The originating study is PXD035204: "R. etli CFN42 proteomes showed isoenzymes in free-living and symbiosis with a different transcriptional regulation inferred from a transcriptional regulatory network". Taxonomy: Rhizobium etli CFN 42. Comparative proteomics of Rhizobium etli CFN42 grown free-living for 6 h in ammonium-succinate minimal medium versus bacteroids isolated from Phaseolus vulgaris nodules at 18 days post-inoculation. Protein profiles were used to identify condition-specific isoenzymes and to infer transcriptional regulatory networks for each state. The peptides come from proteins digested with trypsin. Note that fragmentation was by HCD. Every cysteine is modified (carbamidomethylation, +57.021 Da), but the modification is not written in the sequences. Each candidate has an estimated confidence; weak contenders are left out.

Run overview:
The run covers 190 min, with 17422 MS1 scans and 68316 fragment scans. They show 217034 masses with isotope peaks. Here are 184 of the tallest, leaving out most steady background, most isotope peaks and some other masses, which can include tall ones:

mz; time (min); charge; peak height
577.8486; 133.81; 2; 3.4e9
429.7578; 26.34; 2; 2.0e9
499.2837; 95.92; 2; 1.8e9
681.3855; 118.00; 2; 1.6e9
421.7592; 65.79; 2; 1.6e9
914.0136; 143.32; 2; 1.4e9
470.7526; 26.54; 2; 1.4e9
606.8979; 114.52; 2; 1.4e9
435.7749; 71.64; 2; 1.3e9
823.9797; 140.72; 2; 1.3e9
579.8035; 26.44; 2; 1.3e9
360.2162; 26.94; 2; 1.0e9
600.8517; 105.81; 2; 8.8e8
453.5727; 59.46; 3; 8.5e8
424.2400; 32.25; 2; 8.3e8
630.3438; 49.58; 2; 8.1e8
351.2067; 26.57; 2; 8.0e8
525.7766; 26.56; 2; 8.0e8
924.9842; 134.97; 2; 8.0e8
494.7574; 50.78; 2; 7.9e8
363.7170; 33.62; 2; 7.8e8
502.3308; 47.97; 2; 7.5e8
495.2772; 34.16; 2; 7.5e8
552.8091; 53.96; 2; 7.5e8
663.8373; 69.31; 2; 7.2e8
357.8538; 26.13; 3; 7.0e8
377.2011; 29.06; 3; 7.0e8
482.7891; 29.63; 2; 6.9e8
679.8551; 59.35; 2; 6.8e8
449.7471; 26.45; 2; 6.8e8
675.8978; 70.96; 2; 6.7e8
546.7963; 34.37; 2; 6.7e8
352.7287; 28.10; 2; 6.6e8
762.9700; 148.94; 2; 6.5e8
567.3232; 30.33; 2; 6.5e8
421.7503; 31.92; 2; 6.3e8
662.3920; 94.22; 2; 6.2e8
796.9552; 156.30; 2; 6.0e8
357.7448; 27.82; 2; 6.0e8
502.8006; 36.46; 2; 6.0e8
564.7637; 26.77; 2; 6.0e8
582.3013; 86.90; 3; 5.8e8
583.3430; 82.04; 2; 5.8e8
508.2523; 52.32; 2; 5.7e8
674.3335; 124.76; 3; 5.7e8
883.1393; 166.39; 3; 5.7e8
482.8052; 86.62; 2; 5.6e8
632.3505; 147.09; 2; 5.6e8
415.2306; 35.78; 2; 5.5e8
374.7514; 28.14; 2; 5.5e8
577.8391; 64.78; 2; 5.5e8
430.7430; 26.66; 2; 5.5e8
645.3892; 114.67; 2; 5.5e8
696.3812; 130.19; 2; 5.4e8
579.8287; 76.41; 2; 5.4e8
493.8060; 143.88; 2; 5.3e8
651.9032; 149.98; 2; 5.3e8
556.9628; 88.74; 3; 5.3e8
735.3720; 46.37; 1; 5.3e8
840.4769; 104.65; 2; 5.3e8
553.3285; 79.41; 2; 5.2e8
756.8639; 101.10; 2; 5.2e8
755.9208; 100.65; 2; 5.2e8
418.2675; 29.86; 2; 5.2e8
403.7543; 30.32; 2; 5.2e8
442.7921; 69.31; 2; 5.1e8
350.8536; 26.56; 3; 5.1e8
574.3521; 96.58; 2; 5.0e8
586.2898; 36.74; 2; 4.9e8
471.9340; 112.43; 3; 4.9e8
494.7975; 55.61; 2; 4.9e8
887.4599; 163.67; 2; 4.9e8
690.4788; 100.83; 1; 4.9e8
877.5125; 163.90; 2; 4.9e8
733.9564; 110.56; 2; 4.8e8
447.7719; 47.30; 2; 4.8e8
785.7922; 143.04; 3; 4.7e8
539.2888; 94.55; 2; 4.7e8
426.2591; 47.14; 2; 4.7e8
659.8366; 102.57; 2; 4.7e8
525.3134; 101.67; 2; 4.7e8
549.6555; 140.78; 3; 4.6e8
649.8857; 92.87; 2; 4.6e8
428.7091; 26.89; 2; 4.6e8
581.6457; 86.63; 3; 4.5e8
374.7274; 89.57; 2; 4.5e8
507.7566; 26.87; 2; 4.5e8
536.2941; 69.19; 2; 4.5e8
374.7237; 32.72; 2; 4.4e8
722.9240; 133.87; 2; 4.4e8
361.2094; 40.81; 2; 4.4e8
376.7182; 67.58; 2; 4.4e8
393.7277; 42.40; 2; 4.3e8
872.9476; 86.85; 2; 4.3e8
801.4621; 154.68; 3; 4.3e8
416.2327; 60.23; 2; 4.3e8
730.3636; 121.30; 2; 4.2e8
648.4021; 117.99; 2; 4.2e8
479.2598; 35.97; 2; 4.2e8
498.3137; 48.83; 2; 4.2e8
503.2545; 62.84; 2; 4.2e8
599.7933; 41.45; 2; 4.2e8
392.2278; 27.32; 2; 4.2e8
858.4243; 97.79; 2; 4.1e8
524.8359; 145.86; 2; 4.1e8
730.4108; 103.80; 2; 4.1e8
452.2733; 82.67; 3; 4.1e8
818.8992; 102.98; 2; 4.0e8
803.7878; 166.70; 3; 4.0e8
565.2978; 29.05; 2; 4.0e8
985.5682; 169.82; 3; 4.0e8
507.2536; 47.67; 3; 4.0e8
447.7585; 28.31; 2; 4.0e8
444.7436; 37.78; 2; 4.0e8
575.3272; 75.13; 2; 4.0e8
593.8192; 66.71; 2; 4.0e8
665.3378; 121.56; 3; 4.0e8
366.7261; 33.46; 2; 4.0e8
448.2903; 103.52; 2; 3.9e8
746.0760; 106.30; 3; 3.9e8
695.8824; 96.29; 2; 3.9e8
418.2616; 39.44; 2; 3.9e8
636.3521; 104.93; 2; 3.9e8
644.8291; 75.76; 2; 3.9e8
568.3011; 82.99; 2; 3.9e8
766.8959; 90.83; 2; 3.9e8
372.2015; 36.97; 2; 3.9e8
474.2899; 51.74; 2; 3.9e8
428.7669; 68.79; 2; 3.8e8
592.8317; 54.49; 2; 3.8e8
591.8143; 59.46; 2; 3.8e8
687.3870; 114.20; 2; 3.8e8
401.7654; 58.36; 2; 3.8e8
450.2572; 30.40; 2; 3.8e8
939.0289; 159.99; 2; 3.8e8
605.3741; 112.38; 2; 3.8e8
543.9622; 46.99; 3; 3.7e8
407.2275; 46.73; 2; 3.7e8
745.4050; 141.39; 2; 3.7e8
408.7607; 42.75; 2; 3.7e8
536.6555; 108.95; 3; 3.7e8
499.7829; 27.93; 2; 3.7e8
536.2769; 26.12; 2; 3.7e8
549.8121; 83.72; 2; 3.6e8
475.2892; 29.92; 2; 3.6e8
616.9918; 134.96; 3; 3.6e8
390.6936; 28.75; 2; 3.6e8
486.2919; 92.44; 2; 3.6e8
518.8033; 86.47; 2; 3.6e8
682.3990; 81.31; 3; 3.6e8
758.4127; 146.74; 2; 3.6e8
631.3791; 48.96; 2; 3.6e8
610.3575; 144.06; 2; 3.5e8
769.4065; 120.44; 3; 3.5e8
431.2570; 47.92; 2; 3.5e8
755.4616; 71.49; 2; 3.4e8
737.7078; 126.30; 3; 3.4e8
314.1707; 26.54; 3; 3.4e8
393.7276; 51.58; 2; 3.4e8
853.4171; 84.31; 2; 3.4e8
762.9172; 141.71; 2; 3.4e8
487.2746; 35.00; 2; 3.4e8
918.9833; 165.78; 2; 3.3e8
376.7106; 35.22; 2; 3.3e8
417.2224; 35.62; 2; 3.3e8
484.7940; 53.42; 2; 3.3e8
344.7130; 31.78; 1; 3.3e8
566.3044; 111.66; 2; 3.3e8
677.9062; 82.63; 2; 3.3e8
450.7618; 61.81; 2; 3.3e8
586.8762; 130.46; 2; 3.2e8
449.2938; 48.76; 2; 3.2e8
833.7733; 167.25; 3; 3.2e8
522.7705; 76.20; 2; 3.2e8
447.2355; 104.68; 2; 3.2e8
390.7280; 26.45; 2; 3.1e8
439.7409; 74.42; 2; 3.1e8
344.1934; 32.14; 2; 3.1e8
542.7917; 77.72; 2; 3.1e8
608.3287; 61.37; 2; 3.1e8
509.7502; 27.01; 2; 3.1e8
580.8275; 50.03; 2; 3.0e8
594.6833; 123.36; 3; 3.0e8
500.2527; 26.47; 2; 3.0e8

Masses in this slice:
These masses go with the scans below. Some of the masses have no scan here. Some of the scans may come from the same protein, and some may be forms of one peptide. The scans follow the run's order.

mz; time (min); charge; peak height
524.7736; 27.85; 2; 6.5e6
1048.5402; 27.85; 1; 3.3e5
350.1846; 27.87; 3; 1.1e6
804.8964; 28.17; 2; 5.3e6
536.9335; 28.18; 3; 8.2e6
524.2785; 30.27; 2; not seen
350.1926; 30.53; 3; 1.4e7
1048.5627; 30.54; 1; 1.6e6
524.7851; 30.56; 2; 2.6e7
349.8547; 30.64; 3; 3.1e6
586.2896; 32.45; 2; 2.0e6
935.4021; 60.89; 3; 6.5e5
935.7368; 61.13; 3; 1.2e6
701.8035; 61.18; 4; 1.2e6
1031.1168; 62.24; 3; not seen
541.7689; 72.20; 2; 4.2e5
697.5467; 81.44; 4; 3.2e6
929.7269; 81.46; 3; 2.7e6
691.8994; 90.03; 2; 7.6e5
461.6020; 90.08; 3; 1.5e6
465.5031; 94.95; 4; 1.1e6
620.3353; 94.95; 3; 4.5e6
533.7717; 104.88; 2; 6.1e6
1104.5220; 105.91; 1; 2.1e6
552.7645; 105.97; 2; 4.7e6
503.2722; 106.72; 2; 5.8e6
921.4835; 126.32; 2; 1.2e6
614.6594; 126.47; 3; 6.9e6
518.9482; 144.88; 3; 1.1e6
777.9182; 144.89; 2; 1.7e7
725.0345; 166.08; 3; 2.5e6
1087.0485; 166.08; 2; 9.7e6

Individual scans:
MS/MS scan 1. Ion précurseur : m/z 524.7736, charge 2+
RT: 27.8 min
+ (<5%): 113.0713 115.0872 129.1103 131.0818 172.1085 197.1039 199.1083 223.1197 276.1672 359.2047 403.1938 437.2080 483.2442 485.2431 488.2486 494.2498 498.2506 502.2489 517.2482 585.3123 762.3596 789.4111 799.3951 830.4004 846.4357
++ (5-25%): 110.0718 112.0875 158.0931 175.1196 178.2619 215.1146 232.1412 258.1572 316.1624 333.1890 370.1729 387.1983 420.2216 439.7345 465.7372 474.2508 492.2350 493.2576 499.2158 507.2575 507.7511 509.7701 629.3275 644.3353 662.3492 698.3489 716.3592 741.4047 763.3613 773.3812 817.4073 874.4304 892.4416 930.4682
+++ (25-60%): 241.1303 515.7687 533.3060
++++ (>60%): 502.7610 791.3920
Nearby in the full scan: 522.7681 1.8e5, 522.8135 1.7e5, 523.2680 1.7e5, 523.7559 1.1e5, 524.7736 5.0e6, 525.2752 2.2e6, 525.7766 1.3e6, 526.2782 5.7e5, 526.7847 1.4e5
Top candidate: TREELSTGR
Reliability: very high, 99%
From: 1-acyl-sn-glycerol-3-phosphate acyltransferase protein (plsC, Q2K3N3)
Peak assignments:
mz,ion
112.0875,imm R-NH3
158.0931,y(1)-NH3
175.1196,y(1)
215.1146,y(2)-NH3
232.1412,y(2)
241.1303,b(2)-NH3
258.1572,b(2)
316.1624,y(3)-NH3
333.1890,y(3)
359.2047,a(3)
370.1729,b(3)-NH3
387.1983,b(3)
403.1938,y(4)-NH3
420.2216,y(4)
465.7372,y(8)-NH3²⁺
474.2508,y(8)²⁺
499.2158,b(4)-NH3
515.7687,parent-H2O²⁺
533.3060,y(5)
629.3275,b(5)
644.3353,y(6)-H2O
662.3492,y(6)
698.3489,b(6)-H2O
716.3592,b(6)
773.3812,y(7)-H2O
789.4111,a(7)
791.3920,y(7)
799.3951,b(7)-H2O
817.4073,b(7)
846.4357,a(8)
874.4304,b(8)
930.4682,y(8)-NH3

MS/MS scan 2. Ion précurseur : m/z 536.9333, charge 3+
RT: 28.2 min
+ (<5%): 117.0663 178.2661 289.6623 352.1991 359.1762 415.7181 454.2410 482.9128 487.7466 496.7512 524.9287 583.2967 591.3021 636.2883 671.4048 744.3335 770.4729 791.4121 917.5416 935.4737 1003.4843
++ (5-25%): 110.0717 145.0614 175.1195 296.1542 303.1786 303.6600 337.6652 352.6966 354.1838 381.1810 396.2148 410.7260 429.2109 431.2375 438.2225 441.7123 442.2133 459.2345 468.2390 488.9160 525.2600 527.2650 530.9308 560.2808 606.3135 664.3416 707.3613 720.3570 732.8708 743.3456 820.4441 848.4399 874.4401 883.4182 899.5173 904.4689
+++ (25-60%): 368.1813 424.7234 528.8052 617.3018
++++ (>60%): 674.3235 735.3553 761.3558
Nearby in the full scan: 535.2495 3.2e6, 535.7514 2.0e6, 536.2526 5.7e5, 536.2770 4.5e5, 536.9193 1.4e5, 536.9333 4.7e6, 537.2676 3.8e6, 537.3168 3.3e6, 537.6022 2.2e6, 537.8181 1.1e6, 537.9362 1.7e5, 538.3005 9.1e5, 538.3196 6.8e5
Top candidate: GSHRPAELSGGEQQR
Reliability: very high, 99%
From: Lipoprotein-releasing system ATP-binding protein LolD (lolD, Q2K9R2)
Peak assignments:
mz,ion
110.0717,imm H
117.0663,a(2)
145.0614,b(2)
175.1195,y(1)
303.1786,y(2)
303.6600,b(6)²⁺
337.6652,y(6)²⁺
359.1762,b(7)-H2O²⁺
368.1813,b(7)²⁺
381.1810,y(7)²⁺
415.7181,b(8)-H2O²⁺
424.7234,b(8)²⁺
429.2109,y(8)-NH3²⁺
431.2375,y(3)
438.2225,b(4)
454.2410,internal RPAE
459.2345,b(9)-H2O²⁺
468.2390,b(9)²⁺
487.7466,b(10)-H2O²⁺
488.9160,y(13)³⁺
496.7512,b(10)²⁺
525.2600,b(11)²⁺
530.9308,parent-H2O³⁺
560.2808,y(4)
606.3135,b(6)
617.3018,y(5)
664.3416,y(12)²⁺
674.3235,y(6)
707.3613,a(7)
732.8708,y(13)²⁺
735.3553,b(7)
743.3456,y(7)-H2O
744.3335,y(7)-NH3
761.3558,y(7)
820.4441,a(8)
848.4399,b(8)
874.4401,y(8)
935.4737,b(9)
1003.4843,y(9)

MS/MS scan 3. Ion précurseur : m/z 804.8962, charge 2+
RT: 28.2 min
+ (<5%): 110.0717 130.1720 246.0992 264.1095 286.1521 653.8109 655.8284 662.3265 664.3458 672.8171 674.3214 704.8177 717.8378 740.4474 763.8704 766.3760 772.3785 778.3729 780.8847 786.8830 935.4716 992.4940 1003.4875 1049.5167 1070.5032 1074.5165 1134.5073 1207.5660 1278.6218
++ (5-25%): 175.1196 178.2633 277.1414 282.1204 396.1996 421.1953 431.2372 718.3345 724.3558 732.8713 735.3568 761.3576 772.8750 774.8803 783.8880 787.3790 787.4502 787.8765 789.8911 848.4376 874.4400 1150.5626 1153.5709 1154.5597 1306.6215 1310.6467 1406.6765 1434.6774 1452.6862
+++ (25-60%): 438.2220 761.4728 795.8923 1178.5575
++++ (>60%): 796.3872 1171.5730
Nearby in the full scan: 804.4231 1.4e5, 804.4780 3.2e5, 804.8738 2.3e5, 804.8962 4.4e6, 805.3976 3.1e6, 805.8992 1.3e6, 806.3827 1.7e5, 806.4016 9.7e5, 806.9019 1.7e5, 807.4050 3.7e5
Same neutral mass as scan 2, at another charge and at about the same time. The peaks in common include scan 2's y(1), y(3), y(6), y(7), y(8), y(9), y(12)²⁺ and y(13)²⁺.
Top candidate: GSHRPAELSGGEQQR
Reliability: very high, 99%
From: Lipoprotein-releasing system ATP-binding protein LolD (lolD, Q2K9R2)
Peak assignments:
mz,ion
110.0717,imm H
175.1196,y(1)
264.1095,b(3)-H2O
282.1204,b(3)
286.1521,y(2)-NH3
421.1953,b(4)-NH3
431.2372,y(3)
438.2220,b(4)
653.8109,b(13)²⁺
655.8284,y(12)-NH3²⁺
664.3458,y(12)²⁺
674.3214,y(6)
717.8378,b(14)²⁺
718.3345,b(7)-NH3
724.3558,y(13)-NH3²⁺
732.8713,y(13)²⁺
735.3568,b(7)
761.3576,y(7)
795.8923,parent-H2O²⁺
796.3872,parent-NH3²⁺
848.4376,b(8)
874.4400,y(8)
935.4716,b(9)
992.4940,b(10)
1003.4875,y(9)
1049.5167,b(11)
1074.5165,y(10)
1150.5626,a(12)
1153.5709,y(11)-H2O
1171.5730,y(11)
1178.5575,b(12)
1278.6218,a(13)
1306.6215,b(13)
1310.6467,y(12)-NH3
1406.6765,a(14)
1434.6774,b(14)

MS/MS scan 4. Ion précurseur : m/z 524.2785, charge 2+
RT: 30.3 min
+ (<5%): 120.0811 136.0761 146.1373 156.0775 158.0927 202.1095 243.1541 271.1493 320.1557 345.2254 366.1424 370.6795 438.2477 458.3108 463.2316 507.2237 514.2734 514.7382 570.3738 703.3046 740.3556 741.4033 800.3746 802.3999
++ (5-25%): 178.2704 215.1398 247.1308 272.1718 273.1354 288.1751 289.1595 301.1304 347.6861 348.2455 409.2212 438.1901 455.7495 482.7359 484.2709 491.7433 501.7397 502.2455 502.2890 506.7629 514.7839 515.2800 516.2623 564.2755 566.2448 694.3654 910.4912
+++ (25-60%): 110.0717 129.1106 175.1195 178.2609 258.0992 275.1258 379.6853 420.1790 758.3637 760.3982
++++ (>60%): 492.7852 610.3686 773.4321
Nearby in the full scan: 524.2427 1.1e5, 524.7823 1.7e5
Top candidate: HHYPAPVAR
Reliability: very high, 99%
From: 33K chaperonin (Heat shock protein 33) protein (hsp33, Q2KCU9)
Peak assignments:
mz,ion
110.0717,imm H
136.0761,imm Y
158.0927,y(1)-NH3
175.1195,y(1)
247.1308,a(2)
273.1354,internal HY-CO
275.1258,b(2)
301.1304,internal HY
345.2254,y(3)
420.1790,b(3)-H2O
438.1901,b(3)
455.7495,y(8)²⁺
610.3686,y(6)
773.4321,y(7)
802.3999,b(7)
910.4912,y(8)

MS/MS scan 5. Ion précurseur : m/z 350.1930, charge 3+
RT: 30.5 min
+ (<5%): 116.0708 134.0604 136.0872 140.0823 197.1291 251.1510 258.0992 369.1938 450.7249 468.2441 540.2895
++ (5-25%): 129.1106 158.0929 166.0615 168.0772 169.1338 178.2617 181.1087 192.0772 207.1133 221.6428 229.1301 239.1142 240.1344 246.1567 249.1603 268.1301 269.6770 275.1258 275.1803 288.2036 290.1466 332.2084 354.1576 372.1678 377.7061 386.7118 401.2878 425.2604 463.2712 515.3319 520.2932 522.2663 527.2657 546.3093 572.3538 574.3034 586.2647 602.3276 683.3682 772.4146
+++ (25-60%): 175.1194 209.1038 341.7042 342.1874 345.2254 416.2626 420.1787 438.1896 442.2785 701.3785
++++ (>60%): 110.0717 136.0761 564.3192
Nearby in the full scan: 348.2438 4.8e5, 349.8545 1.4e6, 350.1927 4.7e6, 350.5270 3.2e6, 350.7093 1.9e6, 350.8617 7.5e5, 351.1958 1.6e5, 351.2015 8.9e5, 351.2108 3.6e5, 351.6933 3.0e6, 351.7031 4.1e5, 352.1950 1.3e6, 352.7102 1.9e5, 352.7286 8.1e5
Top candidate: HHYPAPVAR at M+1
Reliability: high, 90%
From: 33K chaperonin (Heat shock protein 33) protein (hsp33, Q2KCU9)
Peak assignments:
mz,ion
110.0717,imm H
136.0761,imm Y
158.0929,y(1)-NH3
175.1194,y(1)
221.6428,y(4)²⁺
229.1301,y(2)-NH3
246.1567,y(2)
275.1258,b(2)
345.2254,y(3)
420.1787,b(3)-H2O
438.1896,b(3)
442.2785,y(4)

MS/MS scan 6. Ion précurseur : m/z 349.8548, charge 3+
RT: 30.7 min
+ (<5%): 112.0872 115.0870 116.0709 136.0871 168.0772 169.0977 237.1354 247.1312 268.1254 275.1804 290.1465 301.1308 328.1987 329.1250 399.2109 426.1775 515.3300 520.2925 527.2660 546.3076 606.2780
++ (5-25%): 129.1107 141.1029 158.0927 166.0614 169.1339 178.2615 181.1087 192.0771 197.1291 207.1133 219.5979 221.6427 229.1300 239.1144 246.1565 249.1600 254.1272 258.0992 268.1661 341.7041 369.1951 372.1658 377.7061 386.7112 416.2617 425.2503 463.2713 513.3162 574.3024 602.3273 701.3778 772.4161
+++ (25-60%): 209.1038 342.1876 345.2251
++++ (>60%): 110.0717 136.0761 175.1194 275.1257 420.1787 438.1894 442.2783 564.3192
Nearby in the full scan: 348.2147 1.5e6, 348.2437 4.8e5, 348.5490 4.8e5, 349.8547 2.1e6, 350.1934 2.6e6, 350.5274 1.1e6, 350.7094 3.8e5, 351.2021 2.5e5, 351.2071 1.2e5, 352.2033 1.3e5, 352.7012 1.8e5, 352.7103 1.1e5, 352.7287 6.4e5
Same neutral mass as scan 4, at another charge and at about the same time. The peaks in common include scan 4's b(2), b(3), y(1) and y(3).
Top candidate: HHYPAPVAR
Reliability: very high, 99%
From: 33K chaperonin (Heat shock protein 33) protein (hsp33, Q2KCU9)
Peak assignments:
mz,ion
110.0717,imm H
112.0872,imm R-NH3
136.0761,imm Y
141.1029,internal PA-CO
158.0927,y(1)-NH3
169.0977,internal PA
169.1339,internal PV-CO
175.1194,y(1)
197.1291,internal PV
219.5979,b(3)²⁺
221.6427,y(4)²⁺
229.1300,y(2)-NH3
246.1565,y(2)
247.1312,a(2)
268.1254,b(4)²⁺
268.1661,internal APV
275.1257,b(2)
301.1308,internal HY
328.1987,y(3)-NH3
345.2251,y(3)
420.1787,b(3)-H2O
425.2503,y(4)-NH3
438.1894,b(3)
442.2783,y(4)
513.3162,y(5)
606.2780,b(5)

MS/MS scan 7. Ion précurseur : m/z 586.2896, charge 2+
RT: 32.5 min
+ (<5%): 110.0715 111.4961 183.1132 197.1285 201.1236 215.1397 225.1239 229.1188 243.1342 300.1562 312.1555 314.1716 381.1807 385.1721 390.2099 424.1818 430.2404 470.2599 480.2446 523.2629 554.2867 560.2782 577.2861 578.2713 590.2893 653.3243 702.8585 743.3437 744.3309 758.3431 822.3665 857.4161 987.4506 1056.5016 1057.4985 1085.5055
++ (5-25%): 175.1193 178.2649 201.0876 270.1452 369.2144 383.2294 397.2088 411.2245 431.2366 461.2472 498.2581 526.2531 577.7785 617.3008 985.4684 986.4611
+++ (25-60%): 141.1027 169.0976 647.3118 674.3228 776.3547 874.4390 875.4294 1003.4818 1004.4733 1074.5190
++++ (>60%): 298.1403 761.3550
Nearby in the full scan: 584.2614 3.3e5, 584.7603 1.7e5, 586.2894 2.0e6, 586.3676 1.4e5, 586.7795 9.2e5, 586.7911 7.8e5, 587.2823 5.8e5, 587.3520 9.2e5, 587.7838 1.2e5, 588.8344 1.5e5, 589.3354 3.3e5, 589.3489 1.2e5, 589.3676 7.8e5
Relative to scan 3, the neutral mass is about 437.21 Da lighter. Shared peaks include scan 3's y(1), y(3), y(6), y(7), y(8), y(9) and y(10). Shifted by that mass: that scan's b(7) to 298.1403 (b(3) here), b(8) to 411.2245 (b(4) here), b(9) to 498.2581 (b(5) here).
Top candidate: PAELSGGEQQR
Reliability: very high, 99%
From: Lipoprotein-releasing system ATP-binding protein LolD (lolD, Q2K9R2)
Peak assignments:
mz,ion
141.1027,a(2)
169.0976,b(2)
175.1193,y(1)
183.1132,internal LS-H2O
201.0876,internal AE
201.1236,internal LS
215.1397,internal EL-CO
225.1239,internal EL-H2O
243.1342,internal EL
270.1452,a(3)
298.1403,b(3)
314.1716,internal AEL
381.1807,y(7)²⁺
383.2294,a(4)
411.2245,b(4)
431.2366,y(3)
470.2599,a(5)
480.2446,b(5)-H2O
498.2581,b(5)
560.2782,y(4)
577.2861,parent-H2O²⁺
577.7785,parent-NH3²⁺
617.3008,y(5)
674.3228,y(6)
743.3437,y(7)-H2O
744.3309,y(7)-NH3
761.3550,y(7)
857.4161,y(8)-NH3
874.4390,y(8)
985.4684,y(9)-H2O
986.4611,y(9)-NH3
1003.4818,y(9)
1056.5016,y(10)-H2O
1057.4985,y(10)-NH3
1074.5190,y(10)

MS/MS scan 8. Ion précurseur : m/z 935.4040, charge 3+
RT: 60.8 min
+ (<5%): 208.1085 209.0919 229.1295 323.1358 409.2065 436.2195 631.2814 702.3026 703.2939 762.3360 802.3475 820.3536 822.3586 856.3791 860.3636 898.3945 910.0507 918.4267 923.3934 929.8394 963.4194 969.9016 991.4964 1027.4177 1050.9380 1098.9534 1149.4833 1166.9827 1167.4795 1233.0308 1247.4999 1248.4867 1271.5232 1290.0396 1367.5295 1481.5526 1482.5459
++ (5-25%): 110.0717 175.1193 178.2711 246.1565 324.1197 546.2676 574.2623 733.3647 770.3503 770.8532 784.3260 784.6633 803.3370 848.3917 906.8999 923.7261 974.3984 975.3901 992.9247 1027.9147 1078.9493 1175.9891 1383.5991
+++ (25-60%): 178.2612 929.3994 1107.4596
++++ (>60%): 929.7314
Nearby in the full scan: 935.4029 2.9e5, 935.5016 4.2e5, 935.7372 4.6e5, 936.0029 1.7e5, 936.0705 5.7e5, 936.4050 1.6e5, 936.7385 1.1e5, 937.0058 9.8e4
Top candidate: QPDLHGGDGDTGDRPHGEDDAWTEAR
Reliability: very high, 99%
From: 33K chaperonin (Heat shock protein 33) protein (hsp33, Q2KCU9)
Peak assignments:
mz,ion
110.0717,imm H
175.1193,y(1)
208.1085,b(2)-H2O
209.0919,b(2)-NH3
229.1295,y(2)-NH3
246.1565,y(2)
323.1358,b(3)-H2O
324.1197,b(3)-NH3
436.2195,b(4)-H2O
574.2623,b(5)-NH3
631.2814,b(6)-NH3
702.3026,b(14)-H2O²⁺
733.3647,y(6)
770.3503,y(13)²⁺
770.8532,y(13)²⁺ 13C
802.3475,b(8)-H2O
803.3370,b(8)-NH3
820.3536,b(8)
848.3917,y(7)
856.3791,y(15)²⁺
860.3636,y(24)³⁺
898.3945,y(16)-NH3²⁺
906.8999,y(16)²⁺
929.3994,parent-H2O³⁺
929.7314,parent-NH3³⁺
963.4194,y(8)
969.9016,b(19)-H2O²⁺
974.3984,b(10)-H2O
975.3901,b(10)-NH3
992.9247,y(18)²⁺
1027.4177,b(20)-H2O²⁺
1027.9147,b(20)-NH3²⁺
1078.9493,y(20)²⁺
1098.9534,y(21)-NH3²⁺
1107.4596,y(21)²⁺
1149.4833,y(10)
1166.9827,y(22)-H2O²⁺
1167.4795,y(22)-NH3²⁺
1175.9891,y(22)²⁺
1247.4999,b(13)-H2O
1248.4867,b(13)-NH3
1271.5232,b(24)-NH3²⁺
1290.0396,y(24)²⁺
1383.5991,y(12)

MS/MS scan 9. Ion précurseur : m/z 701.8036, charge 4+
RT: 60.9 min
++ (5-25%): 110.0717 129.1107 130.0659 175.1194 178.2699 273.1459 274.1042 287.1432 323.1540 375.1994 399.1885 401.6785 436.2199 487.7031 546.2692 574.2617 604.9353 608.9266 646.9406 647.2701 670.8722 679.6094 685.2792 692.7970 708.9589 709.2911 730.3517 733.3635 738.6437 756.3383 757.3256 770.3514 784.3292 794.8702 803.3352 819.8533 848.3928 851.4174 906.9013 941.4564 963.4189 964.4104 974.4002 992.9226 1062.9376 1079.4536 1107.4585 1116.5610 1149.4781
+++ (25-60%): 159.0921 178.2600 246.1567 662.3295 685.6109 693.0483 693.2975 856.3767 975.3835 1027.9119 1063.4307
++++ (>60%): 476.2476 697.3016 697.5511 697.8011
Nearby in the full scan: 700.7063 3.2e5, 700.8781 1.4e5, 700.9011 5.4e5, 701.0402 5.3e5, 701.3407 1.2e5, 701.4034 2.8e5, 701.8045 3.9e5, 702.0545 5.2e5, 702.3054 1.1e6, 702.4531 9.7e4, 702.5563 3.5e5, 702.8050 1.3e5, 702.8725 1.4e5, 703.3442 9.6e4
Same neutral mass as scan 8, at another charge and at about the same time. Recurring here: scan 8's y(7), y(8), y(10), y(13)²⁺, y(15)²⁺, y(16)²⁺, y(18)²⁺ and y(21)²⁺.
Top candidate: QPDLHGGDGDTGDRPHGEDDAWTEAR
Reliability: very high, 99%
From: 33K chaperonin (Heat shock protein 33) protein (hsp33, Q2KCU9)
Peak assignments:
mz,ion
110.0717,imm H
159.0921,imm W
175.1194,y(1)
246.1567,y(2)
274.1042,internal GDT
287.1432,b(5)-H2O²⁺
323.1540,y(5)-NH3²⁺
375.1994,y(3)
401.6785,b(8)-H2O²⁺
436.2199,b(4)-H2O
476.2476,y(4)
487.7031,b(10)-H2O²⁺
574.2617,b(5)-NH3
604.9353,y(16)³⁺
662.3295,y(5)
697.3016,parent-H2O⁴⁺
697.5511,parent-NH3⁴⁺
697.8011,parent-NH3⁴⁺ 13C
733.3635,y(6)
738.6437,y(21)³⁺
770.3514,y(13)²⁺
784.3292,y(22)³⁺
803.3352,b(8)-NH3
819.8533,b(16)-NH3²⁺
848.3928,y(7)
856.3767,y(15)²⁺
906.9013,y(16)²⁺
963.4189,y(8)
964.4104,y(17)²⁺
974.4002,b(10)-H2O
975.3835,b(10)-NH3
992.9226,y(18)²⁺
1027.9119,b(20)-NH3²⁺
1062.9376,b(21)-H2O²⁺
1063.4307,b(21)-NH3²⁺
1107.4585,y(21)²⁺
1149.4781,y(10)

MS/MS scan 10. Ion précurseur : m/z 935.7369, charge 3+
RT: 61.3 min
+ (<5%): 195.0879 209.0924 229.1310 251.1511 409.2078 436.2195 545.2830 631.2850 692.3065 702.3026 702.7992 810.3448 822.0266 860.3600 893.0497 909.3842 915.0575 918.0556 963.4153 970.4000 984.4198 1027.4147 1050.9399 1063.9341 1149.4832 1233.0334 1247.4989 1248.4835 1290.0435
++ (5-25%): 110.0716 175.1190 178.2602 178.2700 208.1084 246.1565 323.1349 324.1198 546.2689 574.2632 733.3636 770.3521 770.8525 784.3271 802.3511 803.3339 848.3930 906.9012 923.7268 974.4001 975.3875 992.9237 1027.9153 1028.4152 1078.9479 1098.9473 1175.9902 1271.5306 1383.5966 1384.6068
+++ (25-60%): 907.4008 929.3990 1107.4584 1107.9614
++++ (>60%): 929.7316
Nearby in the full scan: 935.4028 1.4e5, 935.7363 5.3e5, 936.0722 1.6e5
Top candidate: QPDLHGGDGDTGDRPHGEDDAWTEAR at M+1
Reliability: very high, 99%
From: 33K chaperonin (Heat shock protein 33) protein (hsp33, Q2KCU9)
Peak assignments:
mz,ion
110.0716,imm H
175.1190,y(1)
195.0879,internal HG
208.1084,b(2)-H2O
209.0924,b(2)-NH3
229.1310,y(2)-NH3
246.1565,y(2)
251.1511,internal LH
323.1349,b(3)-H2O
324.1198,b(3)-NH3
436.2195,b(4)-H2O
574.2632,b(5)-NH3
631.2850,b(6)-NH3
692.3065,y(12)²⁺
702.3026,b(14)-H2O²⁺
702.7992,b(14)-NH3²⁺
733.3636,y(6)
770.3521,y(13)²⁺
770.8525,y(13)²⁺ 13C
802.3511,b(8)-H2O
803.3339,b(8)-NH3
822.0266,y(23)³⁺
848.3930,y(7)
860.3600,b(9)-NH3
906.9012,y(16)²⁺
907.4008,y(16)²⁺ 13C
929.3990,parent-H2O³⁺
929.7316,parent-NH3³⁺
963.4153,y(8)
970.4000,b(19)-NH3²⁺
974.4001,b(10)-H2O
975.3875,b(10)-NH3
984.4198,y(18)-NH3²⁺
992.9237,y(18)²⁺
1027.4147,b(20)-H2O²⁺
1027.9153,b(20)-NH3²⁺
1028.4152,b(20)-NH3²⁺ 13C
1078.9479,y(20)²⁺
1098.9473,y(21)-NH3²⁺
1107.4584,y(21)²⁺
1107.9614,y(21)²⁺ 13C
1149.4832,y(10)
1175.9902,y(22)²⁺
1247.4989,b(13)-H2O
1248.4835,b(13)-NH3
1290.0435,y(24)²⁺
1383.5966,y(12)
1384.6068,y(12) 13C

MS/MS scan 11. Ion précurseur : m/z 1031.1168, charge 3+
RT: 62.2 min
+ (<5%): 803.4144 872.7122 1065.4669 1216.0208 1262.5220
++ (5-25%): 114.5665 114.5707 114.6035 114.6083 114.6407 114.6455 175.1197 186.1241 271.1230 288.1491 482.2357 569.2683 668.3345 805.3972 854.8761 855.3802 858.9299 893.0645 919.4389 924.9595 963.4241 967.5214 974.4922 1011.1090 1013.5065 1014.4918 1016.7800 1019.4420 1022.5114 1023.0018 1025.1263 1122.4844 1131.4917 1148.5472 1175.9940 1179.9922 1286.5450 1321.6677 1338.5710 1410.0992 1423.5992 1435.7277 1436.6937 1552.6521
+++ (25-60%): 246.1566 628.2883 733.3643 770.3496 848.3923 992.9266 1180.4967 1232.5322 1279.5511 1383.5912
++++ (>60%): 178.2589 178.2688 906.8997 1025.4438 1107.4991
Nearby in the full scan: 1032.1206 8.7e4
Relative to scan 8, this peptide measures about 287.14 Da heavier. The peaks in common include that scan's y(6), y(7), y(8), y(12), y(13)²⁺, y(16)²⁺, y(18)²⁺ and y(22)²⁺. Moved by the same mass: that scan's b(8) to 1107.4991 (b(10) here).
Top candidate: MRQPDLHGGDGDTGDRPHGEDDAWTEAR
Reliability: very high, 99%
From: 33K chaperonin (Heat shock protein 33) protein (hsp33, Q2KCU9)
Peak assignments:
mz,ion
175.1197,y(1)
246.1566,y(2)
271.1230,b(2)-NH3
288.1491,b(2)
628.2883,b(5)
733.3643,y(6)
770.3496,y(13)²⁺
848.3923,y(7)
854.8761,b(16)²⁺
855.3802,b(16)²⁺ 13C
906.8997,y(16)²⁺
963.4241,y(8)
992.9266,y(18)²⁺
1025.4438,parent-NH3³⁺
1107.4991,b(10)
1122.4844,b(21)²⁺
1175.9940,y(22)²⁺
1179.9922,b(22)²⁺
1180.4967,b(22)²⁺ 13C
1232.5322,y(23)²⁺
1262.5220,b(12)-NH3
1279.5511,b(12)
1286.5450,y(11)
1338.5710,y(25)²⁺
1383.5912,y(12)
1423.5992,b(26)²⁺
1552.6521,b(15)

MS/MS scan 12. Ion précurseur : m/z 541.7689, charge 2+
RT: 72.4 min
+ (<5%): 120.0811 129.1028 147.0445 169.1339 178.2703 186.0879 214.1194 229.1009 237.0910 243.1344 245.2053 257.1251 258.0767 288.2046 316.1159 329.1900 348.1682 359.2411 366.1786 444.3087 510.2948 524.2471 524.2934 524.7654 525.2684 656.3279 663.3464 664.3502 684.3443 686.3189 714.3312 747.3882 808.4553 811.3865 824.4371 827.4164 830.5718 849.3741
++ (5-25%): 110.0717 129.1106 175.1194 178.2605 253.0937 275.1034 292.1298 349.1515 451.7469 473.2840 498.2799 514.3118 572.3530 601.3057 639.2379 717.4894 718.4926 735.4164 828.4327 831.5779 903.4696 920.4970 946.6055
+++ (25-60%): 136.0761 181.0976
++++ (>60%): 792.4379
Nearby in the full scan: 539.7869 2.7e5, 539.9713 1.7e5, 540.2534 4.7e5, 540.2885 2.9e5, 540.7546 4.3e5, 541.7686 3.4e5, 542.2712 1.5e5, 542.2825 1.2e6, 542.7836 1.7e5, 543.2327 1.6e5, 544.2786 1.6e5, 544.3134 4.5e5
Top candidate: AGQLLDYM[+15.9949]R
Reliability: high, 85%
Other candidates: another sequence or form [very low, 15%]
From: Lipoprotein-releasing system ATP-binding protein LolD (lolD, Q2K9R2)
Peak assignments:
mz,ion
136.0761,imm Y
175.1194,y(1)
257.1251,b(3)
348.1682,y(5)-H2O²⁺

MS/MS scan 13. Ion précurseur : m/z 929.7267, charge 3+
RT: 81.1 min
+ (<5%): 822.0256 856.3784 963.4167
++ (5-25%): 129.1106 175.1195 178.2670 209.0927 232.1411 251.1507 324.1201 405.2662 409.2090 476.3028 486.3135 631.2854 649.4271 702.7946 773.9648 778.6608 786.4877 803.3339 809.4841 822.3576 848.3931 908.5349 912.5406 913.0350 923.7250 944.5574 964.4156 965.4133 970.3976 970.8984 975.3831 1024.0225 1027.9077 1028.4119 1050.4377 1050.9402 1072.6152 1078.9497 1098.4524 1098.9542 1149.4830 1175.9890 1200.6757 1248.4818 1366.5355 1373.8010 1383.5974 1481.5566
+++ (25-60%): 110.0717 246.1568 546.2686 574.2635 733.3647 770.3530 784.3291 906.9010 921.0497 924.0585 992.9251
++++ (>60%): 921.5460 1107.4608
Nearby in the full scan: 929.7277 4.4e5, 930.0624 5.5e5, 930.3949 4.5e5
Relative to scan 9, the neutral mass is about 17.03 Da lighter. The peaks in common include scan 9's y(8), y(10), y(13)²⁺, y(15)²⁺, y(16)²⁺, y(17)²⁺, y(18)²⁺ and y(21)²⁺.
Top candidate: [-17.0265]-QPDLHGGDGDTGDRPHGEDDAWTEAR
Reliability: very high, 99%
From: 33K chaperonin (Heat shock protein 33) protein (hsp33, Q2KCU9)
Peak assignments:
mz,ion
110.0717,imm H
175.1195,y(1)
209.0927,b(2)
246.1568,y(2)
251.1507,internal LH
324.1201,b(3)
546.2686,a(5)
574.2635,b(5)
631.2854,b(6)
702.7946,b(14)²⁺
733.3647,y(6)
770.3530,y(13)²⁺
803.3339,b(8)
822.0256,y(23)³⁺
822.3576,y(23)³⁺ 13C
848.3931,y(7)
856.3784,y(15)²⁺
906.9010,y(16)²⁺
923.7250,parent-H2O³⁺
924.0585,parent-NH3³⁺
963.4167,y(8)
964.4156,y(17)²⁺
970.3976,b(19)²⁺
970.8984,b(19)²⁺ 13C
975.3831,b(10)
992.9251,y(18)²⁺
1027.9077,b(20)²⁺
1028.4119,b(20)²⁺ 13C
1050.4377,y(19)²⁺
1050.9402,y(19)²⁺ 13C
1078.9497,y(20)²⁺
1098.4524,y(21)-H2O²⁺
1098.9542,y(21)-NH3²⁺
1107.4608,y(21)²⁺
1149.4830,y(10)
1175.9890,y(22)²⁺
1248.4818,b(13)
1383.5974,y(12)

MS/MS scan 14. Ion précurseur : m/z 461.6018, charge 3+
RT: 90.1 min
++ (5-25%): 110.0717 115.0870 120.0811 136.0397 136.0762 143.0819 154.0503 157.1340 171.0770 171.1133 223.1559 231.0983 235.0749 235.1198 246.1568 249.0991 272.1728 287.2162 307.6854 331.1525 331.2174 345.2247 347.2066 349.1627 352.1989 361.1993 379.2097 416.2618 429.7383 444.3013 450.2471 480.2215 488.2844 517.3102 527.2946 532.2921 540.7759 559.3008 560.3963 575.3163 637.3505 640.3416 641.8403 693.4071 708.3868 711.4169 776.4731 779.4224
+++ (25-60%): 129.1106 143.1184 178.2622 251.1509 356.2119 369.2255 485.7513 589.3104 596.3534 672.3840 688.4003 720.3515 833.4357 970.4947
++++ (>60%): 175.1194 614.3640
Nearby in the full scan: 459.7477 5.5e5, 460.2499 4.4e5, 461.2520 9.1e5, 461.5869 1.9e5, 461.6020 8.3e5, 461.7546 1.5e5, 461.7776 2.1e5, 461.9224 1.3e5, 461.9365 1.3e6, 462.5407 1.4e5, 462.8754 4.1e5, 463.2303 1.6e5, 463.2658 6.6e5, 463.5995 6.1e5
Top candidate: NPHLPLPPTAVAR
Reliability: very high, 99%
From: 1-acyl-sn-glycerol-3-phosphate acyltransferase protein (plsC, Q2K3N3)
Peak assignments:
mz,ion
110.0717,imm H
175.1194,y(1)
246.1568,y(2)
307.6854,y(6)²⁺
331.1525,b(3)-H2O
345.2247,y(3)
347.2066,y(7)-H2O²⁺
349.1627,b(3)
356.2119,y(7)²⁺
416.2618,y(4)
517.3102,y(5)
559.3008,b(5)
596.3534,y(6)-H2O
614.3640,y(6)
672.3840,b(6)
693.4071,y(7)-H2O
711.4169,y(7)
Probably mixed in: VAIQHLMGYPPR (3+, m/z 461.25): b(2) 171.1133, y(2) 272.1728, y(3) 369.2255, y(4) 532.2921, y(5) 589.3104, y(6) 720.3515, y(7) 833.4357, y(8) 970.4947

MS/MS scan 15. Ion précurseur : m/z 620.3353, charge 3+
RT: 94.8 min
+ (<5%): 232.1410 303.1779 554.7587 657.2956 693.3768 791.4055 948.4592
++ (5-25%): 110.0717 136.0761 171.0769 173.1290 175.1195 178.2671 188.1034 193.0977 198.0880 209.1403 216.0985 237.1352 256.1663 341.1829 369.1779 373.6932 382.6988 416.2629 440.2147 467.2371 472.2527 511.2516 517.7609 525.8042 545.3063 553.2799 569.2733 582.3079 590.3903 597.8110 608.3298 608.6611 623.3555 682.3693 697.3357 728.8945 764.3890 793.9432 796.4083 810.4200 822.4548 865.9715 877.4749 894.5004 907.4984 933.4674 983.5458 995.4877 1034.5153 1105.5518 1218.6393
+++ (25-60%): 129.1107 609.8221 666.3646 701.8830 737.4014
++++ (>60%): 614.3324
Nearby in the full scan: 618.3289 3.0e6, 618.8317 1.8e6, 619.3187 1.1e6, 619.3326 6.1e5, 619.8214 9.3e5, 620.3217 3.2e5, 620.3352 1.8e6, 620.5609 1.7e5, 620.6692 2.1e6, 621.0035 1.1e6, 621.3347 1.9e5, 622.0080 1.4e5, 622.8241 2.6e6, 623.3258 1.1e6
Top candidate: QSGLAALIATHNHELAGR
Reliability: very high, 99%
From: Lipoprotein-releasing system ATP-binding protein LolD (lolD, Q2K9R2)
Peak assignments:
mz,ion
110.0717,imm H
175.1195,y(1)
188.1034,a(2)
198.0880,b(2)-H2O
216.0985,b(2)
232.1410,y(2)
256.1663,internal LAA
303.1779,y(3)
369.1779,b(4)-NH3
416.2629,y(4)
440.2147,b(5)-NH3
467.2371,y(8)²⁺
511.2516,b(6)-NH3
517.7609,y(9)²⁺
545.3063,y(5)
553.2799,y(10)²⁺
609.8221,y(11)²⁺
614.3324,parent-H2O³⁺
623.3555,b(7)-H2O
666.3646,y(12)²⁺
682.3693,y(6)
701.8830,y(13)²⁺
728.8945,y(14)-NH3²⁺
737.4014,y(14)²⁺
793.9432,y(15)²⁺
796.4083,y(7)
822.4548,y(16)²⁺
865.9715,y(17)²⁺
933.4674,y(8)
1034.5153,y(9)
1105.5518,y(10)
1218.6393,y(11)

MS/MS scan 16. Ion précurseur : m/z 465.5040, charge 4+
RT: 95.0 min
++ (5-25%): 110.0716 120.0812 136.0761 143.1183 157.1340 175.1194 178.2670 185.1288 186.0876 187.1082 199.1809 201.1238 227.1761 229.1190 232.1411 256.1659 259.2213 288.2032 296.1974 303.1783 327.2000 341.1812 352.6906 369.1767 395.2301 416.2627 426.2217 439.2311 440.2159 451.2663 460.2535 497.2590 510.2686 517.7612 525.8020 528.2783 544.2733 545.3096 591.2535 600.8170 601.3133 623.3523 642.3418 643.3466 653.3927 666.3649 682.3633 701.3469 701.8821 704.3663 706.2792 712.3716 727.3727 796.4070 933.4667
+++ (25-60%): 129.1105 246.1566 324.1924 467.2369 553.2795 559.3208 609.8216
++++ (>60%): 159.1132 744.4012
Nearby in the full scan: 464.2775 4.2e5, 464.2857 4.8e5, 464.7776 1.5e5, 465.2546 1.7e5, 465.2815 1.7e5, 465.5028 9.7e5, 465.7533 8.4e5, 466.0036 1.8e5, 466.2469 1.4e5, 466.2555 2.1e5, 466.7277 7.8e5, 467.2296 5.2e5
Same neutral mass as scan 15, in a different charge state and at about the same time. The peaks in common include that scan's y(7), y(8), y(8)²⁺, y(9)²⁺, y(10)²⁺, y(11)²⁺, y(12)²⁺ and y(13)²⁺.
Top candidate: QSGLAALIATHNHELAGR
Reliability: very high, 99%
From: Lipoprotein-releasing system ATP-binding protein LolD (lolD, Q2K9R2)
Peak assignments:
mz,ion
110.0716,imm H
175.1194,y(1)
232.1411,y(2)
256.1659,internal LAA
303.1783,y(3)
369.1767,b(4)-NH3
416.2627,y(4)
439.2311,b(5)-H2O
440.2159,b(5)-NH3
467.2369,y(8)²⁺
510.2686,b(6)-H2O
517.7612,y(9)²⁺
528.2783,b(6)
544.2733,y(10)-H2O²⁺
545.3096,y(5)
553.2795,y(10)²⁺
600.8170,y(11)-H2O²⁺
601.3133,y(11)-NH3²⁺
609.8216,y(11)²⁺
623.3523,b(7)-H2O
666.3649,y(12)²⁺
682.3633,y(6)
701.8821,y(13)²⁺
796.4070,y(7)
933.4667,y(8)

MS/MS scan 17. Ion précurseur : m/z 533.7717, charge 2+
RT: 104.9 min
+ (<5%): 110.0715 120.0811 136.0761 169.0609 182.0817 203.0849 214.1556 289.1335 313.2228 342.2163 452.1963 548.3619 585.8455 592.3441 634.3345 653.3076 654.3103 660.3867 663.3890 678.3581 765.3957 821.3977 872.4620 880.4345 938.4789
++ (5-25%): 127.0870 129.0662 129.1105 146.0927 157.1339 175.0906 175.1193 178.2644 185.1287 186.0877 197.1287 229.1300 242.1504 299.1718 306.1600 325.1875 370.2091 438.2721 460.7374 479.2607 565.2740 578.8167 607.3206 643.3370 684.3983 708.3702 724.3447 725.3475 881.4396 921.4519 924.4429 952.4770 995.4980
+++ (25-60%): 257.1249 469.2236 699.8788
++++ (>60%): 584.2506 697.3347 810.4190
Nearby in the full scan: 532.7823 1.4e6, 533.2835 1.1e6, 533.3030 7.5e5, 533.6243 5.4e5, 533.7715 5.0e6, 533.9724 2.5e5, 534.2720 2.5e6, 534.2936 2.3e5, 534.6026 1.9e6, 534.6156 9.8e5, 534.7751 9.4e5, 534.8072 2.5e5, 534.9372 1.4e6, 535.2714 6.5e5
Top candidate: AGQLLDYMR
Reliability: very high, 99%
From: Lipoprotein-releasing system ATP-binding protein LolD (lolD, Q2K9R2)
Peak assignments:
mz,ion
129.0662,b(2)
136.0761,imm Y
175.1193,y(1)
186.0877,internal GQ
214.1556,internal QL-CO
229.1300,a(3)
242.1504,internal QL
257.1249,b(3)
289.1335,y(2)-NH3
299.1718,internal GQL
306.1600,y(2)
342.2163,a(4)
370.2091,b(4)
452.1963,y(3)-NH3
460.7374,y(7)-H2O²⁺
469.2236,y(3)
584.2506,y(4)
697.3347,y(5)
810.4190,y(6)
921.4519,y(7)-NH3
938.4789,y(7)
995.4980,y(8)
Probably mixed in: GHIADAISETGFEVR (3+, m/z 534.60): b(6) 565.2740, y(5) 607.3206, b(7) 678.3581, y(6) 708.3702, b(8) 765.3957, y(8) 924.4429

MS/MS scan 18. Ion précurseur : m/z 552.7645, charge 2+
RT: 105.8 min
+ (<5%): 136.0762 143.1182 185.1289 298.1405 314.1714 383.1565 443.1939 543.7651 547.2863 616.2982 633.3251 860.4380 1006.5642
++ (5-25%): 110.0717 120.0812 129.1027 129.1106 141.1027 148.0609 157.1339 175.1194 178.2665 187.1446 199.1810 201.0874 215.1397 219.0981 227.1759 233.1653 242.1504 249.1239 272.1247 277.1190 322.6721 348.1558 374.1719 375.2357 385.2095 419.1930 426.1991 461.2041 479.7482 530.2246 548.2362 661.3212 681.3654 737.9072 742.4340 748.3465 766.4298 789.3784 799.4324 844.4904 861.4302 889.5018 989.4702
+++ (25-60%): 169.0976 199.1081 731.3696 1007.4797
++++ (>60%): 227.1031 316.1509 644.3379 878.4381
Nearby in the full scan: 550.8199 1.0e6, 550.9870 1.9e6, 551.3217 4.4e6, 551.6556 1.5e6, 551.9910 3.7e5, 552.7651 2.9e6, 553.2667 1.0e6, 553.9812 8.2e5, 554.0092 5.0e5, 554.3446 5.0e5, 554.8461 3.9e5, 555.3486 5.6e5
Top candidate: FEAAELQPAE
Reliability: very high, 99%
From: 33K chaperonin (Heat shock protein 33) protein (hsp33, Q2KCU9)
Peak assignments:
mz,ion
120.0812,imm F
148.0609,y(1)
201.0874,y(2)-H2O
219.0981,y(2)
249.1239,a(2)
272.1247,internal EAA
277.1190,b(2)
298.1405,y(3)-H2O
314.1714,internal AEL
316.1509,y(3)
348.1558,b(3)
385.2095,internal AAEL
419.1930,b(4)
426.1991,y(4)-H2O
530.2246,b(5)-H2O
543.7651,parent-H2O²⁺
548.2362,b(5)
633.3251,a(6)
661.3212,b(6)
789.3784,b(7)

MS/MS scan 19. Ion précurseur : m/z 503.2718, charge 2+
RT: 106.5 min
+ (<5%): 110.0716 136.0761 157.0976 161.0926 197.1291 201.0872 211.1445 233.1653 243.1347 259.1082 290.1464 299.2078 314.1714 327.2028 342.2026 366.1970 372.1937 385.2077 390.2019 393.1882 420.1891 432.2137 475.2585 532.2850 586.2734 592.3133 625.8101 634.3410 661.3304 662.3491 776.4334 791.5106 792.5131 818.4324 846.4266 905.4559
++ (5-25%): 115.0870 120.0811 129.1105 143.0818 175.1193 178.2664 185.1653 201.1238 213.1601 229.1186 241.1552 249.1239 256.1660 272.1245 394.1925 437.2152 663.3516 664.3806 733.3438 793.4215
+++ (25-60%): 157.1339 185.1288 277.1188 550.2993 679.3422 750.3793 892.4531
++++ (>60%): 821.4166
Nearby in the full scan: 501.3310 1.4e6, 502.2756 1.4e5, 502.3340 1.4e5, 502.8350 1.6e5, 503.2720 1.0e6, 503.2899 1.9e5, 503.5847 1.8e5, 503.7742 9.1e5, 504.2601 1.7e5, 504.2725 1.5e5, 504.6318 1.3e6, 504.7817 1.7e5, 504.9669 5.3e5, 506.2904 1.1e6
Top candidate: LAAAELFDR
Reliability: very high, 99%
From: 33K chaperonin (Heat shock protein 33) protein (hsp33, Q2KCU9)
Peak assignments:
mz,ion
115.0870,internal AA-CO
120.0811,imm F
143.0818,internal AA
157.1339,a(2)
175.1193,y(1)
185.1288,b(2)
201.0872,internal AE
243.1347,internal EL
256.1660,b(3)
272.1245,internal AAE
290.1464,y(2)
299.2078,a(4)
314.1714,internal AEL
327.2028,b(4)
372.1937,internal ELF-H2O
385.2077,internal AAEL
390.2019,internal ELF
420.1891,y(3)-NH3
437.2152,y(3)
532.2850,y(4)-H2O
550.2993,y(4)
661.3304,y(5)-H2O
679.3422,y(5)
750.3793,y(6)
821.4166,y(7)
892.4531,y(8)

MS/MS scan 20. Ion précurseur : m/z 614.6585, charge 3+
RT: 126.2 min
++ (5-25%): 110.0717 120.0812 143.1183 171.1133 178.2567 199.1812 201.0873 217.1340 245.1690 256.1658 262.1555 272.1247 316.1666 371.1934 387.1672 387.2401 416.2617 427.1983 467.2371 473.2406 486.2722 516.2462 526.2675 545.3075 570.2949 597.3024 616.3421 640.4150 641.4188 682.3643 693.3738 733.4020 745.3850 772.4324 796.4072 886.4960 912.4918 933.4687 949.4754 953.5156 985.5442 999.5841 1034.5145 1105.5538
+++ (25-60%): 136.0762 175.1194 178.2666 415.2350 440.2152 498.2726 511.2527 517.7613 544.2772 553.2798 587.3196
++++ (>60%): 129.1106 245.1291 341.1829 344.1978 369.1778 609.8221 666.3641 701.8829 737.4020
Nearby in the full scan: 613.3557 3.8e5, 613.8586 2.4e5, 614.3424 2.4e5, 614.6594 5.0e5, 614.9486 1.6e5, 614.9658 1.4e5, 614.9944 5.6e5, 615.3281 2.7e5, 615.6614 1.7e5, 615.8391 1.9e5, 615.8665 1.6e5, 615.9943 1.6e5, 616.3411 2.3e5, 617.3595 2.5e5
Against scan 15, the neutral mass is about 17.03 Da lighter. Shared peaks include that scan's y(9), y(9)²⁺, y(10), y(10)²⁺, y(11)²⁺, y(12)²⁺, y(13)²⁺ and y(14)²⁺.
Top candidate: [-17.0265]-QSGLAALIATHNHELAGR
Reliability: very high, 99%
From: Lipoprotein-releasing system ATP-binding protein LolD (lolD, Q2K9R2)
Peak assignments:
mz,ion
110.0717,imm H
143.1183,internal GL-CO
171.1133,internal GL
175.1194,y(1)
256.1658,internal LAA
341.1829,a(4)
369.1778,b(4)
371.1934,internal ELAG
416.2617,y(4)
440.2152,b(5)
467.2371,y(8)²⁺
511.2527,b(6)
517.7613,y(9)²⁺
544.2772,y(10)-H2O²⁺
545.3075,y(5)
553.2798,y(10)²⁺
609.8221,y(11)²⁺
666.3641,y(12)²⁺
682.3643,y(6)
693.3738,y(13)-NH3²⁺
701.8829,y(13)²⁺
737.4020,y(14)²⁺
796.4072,y(7)
933.4687,y(8)
1034.5145,y(9)
1105.5538,y(10)

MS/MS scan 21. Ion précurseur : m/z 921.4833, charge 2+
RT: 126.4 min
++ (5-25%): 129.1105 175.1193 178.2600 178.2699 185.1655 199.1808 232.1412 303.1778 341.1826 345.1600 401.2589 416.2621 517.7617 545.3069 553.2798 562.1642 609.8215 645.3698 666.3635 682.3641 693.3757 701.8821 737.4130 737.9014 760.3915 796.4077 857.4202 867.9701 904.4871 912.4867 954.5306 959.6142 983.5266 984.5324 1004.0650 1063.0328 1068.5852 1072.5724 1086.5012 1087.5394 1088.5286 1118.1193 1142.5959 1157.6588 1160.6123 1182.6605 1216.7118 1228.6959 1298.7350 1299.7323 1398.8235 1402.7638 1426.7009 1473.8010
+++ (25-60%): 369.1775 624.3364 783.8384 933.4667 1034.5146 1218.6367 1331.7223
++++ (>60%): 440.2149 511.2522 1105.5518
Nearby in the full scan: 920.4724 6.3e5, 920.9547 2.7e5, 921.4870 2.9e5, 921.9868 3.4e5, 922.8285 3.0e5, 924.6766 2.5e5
The same neutral mass as scan 20, at another charge and at about the same time. Shared peaks include that scan's y(8), y(9), y(9)²⁺, y(10), y(10)²⁺, y(11)²⁺, y(12)²⁺ and y(13)²⁺.
Top candidate: [-17.0265]-QSGLAALIATHNHELAGR
Reliability: very high, 99%
From: Lipoprotein-releasing system ATP-binding protein LolD (lolD, Q2K9R2)
Peak assignments:
mz,ion
175.1193,y(1)
232.1412,y(2)
303.1778,y(3)
341.1826,a(4)
369.1775,b(4)
416.2621,y(4)
440.2149,b(5)
511.2522,b(6)
517.7617,y(9)²⁺
545.3069,y(5)
553.2798,y(10)²⁺
609.8215,y(11)²⁺
624.3364,b(7)
666.3635,y(12)²⁺
682.3641,y(6)
693.3757,y(13)-NH3²⁺
701.8821,y(13)²⁺
796.4077,y(7)
912.4867,parent-H2O²⁺
933.4667,y(8)
1034.5146,y(9)
1087.5394,y(10)-H2O
1088.5286,y(10)-NH3
1105.5518,y(10)
1142.5959,b(12)-H2O
1160.6123,b(12)
1218.6367,y(11)
1331.7223,y(12)
1402.7638,y(13)
1426.7009,b(14)
1473.8010,y(14)

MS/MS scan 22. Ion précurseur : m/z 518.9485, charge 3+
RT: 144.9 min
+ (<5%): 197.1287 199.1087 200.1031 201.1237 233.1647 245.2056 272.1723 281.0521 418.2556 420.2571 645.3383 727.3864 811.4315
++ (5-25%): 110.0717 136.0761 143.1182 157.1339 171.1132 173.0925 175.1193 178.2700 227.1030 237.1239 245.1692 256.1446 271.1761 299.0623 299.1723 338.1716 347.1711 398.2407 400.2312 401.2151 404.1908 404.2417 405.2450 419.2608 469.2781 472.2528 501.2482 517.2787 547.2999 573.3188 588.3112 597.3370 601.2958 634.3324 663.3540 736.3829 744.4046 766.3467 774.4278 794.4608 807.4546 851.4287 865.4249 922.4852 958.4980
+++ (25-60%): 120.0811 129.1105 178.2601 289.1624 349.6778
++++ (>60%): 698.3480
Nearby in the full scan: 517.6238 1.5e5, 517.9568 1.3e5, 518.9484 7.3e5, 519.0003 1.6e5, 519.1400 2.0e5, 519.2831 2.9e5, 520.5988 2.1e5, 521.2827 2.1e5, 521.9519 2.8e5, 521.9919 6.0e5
Top candidate: AGGLVAQFLPEAPER
Reliability: very high, 99%
From: 33K chaperonin (Heat shock protein 33) protein (hsp33, Q2KCU9)
Peak assignments:
mz,ion
120.0811,imm F
175.1193,y(1)
271.1761,a(4)
299.1723,b(4)
347.1711,internal AQF
349.6778,y(6)²⁺
398.2407,b(5)
401.2151,y(3)
469.2781,b(6)
472.2528,y(4)
597.3370,b(7)
601.2958,y(5)
698.3480,y(6)
744.4046,b(8)
811.4315,y(7)
958.4980,y(8)

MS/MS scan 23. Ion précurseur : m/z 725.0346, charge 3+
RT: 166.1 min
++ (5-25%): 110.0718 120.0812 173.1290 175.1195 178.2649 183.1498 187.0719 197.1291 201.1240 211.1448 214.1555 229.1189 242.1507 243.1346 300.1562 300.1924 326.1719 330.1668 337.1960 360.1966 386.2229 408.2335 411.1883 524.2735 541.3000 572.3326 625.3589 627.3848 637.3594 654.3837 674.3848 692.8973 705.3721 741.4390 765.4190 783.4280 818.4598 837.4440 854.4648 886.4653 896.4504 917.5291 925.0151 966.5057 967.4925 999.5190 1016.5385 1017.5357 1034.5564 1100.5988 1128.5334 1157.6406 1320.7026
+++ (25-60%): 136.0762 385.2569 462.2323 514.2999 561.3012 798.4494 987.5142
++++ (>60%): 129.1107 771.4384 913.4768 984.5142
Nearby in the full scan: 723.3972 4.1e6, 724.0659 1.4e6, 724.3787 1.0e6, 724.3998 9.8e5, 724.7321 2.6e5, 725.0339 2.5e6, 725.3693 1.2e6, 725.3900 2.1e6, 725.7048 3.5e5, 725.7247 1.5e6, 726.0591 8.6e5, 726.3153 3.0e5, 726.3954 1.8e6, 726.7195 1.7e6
Top candidate: SLVETIDADELTDPLVGTER
Reliability: very high, 99%
From: 33K chaperonin (Heat shock protein 33) protein (hsp33, Q2KCU9)
Peak assignments:
mz,ion
173.1290,a(2)
175.1195,y(1)
201.1240,b(2)
300.1562,internal IDA
300.1924,b(3)
326.1719,internal DPL
330.1668,internal VET
386.2229,y(7)²⁺
462.2323,y(4)
561.3012,y(5)
625.3589,b(6)-H2O
674.3848,y(6)
771.4384,y(7)
886.4653,y(8)
987.5142,y(9)
1100.5988,y(10)

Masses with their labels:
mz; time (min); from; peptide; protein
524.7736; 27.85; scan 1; TREELSTGR; plsC
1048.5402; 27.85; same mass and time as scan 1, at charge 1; TREELSTGR; plsC
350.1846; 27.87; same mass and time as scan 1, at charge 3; TREELSTGR; plsC
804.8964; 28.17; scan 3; GSHRPAELSGGEQQR; lolD
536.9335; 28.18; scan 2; GSHRPAELSGGEQQR; lolD
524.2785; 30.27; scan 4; HHYPAPVAR; hsp33
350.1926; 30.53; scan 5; HHYPAPVAR at M+1; hsp33
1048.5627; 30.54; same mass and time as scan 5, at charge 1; HHYPAPVAR at M+1; hsp33
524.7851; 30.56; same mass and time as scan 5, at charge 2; HHYPAPVAR at M+1; hsp33
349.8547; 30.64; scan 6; HHYPAPVAR; hsp33
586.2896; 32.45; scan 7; PAELSGGEQQR; lolD
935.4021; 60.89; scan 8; QPDLHGGDGDTGDRPHGEDDAWTEAR; hsp33
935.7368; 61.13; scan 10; QPDLHGGDGDTGDRPHGEDDAWTEAR at M+1; hsp33
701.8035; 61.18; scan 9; QPDLHGGDGDTGDRPHGEDDAWTEAR; hsp33
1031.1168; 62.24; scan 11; MRQPDLHGGDGDTGDRPHGEDDAWTEAR; hsp33
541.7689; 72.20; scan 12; AGQLLDYM[+15.9949]R; lolD
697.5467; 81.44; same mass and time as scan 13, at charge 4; [-17.0265]-QPDLHGGDGDTGDRPHGEDDAWTEAR; hsp33
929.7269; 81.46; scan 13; [-17.0265]-QPDLHGGDGDTGDRPHGEDDAWTEAR; hsp33
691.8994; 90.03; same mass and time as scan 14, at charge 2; NPHLPLPPTAVAR; plsC
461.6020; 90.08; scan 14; NPHLPLPPTAVAR; plsC
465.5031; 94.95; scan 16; QSGLAALIATHNHELAGR; lolD
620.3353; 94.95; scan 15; QSGLAALIATHNHELAGR; lolD
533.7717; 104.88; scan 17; AGQLLDYMR; lolD
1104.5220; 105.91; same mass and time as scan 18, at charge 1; FEAAELQPAE; hsp33
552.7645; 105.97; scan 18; FEAAELQPAE; hsp33
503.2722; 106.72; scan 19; LAAAELFDR; hsp33
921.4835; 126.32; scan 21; [-17.0265]-QSGLAALIATHNHELAGR; lolD
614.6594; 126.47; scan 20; [-17.0265]-QSGLAALIATHNHELAGR; lolD
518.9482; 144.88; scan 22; AGGLVAQFLPEAPER; hsp33
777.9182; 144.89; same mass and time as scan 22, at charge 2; AGGLVAQFLPEAPER; hsp33
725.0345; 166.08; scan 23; SLVETIDADELTDPLVGTER; hsp33
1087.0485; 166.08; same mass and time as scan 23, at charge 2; SLVETIDADELTDPLVGTER; hsp33

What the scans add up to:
- Scans 1 and 14: 2 peptides of 1-acyl-sn-glycerol-3-phosphate acyltransferase protein (plsC, Q2K3N3). These scans cover residues 136-144 and 241-253 of its 265 residues.
- Scans 2, 3, 7, 12, 15, 16, 17, 20 and 21: 4 peptides of Lipoprotein-releasing system ATP-binding protein LolD (lolD, Q2K9R2). These scans cover residues 127-135, 140-154 and 195-212 of its 227 residues.
- Scans 4, 5, 6, 8, 9, 10, 11, 13, 18, 19, 22 and 23: 7 peptides of 33K chaperonin (Heat shock protein 33) protein (hsp33, Q2KCU9). These scans cover residues 47-55, 175-183, 195-257 and 321-330 of its 330 residues.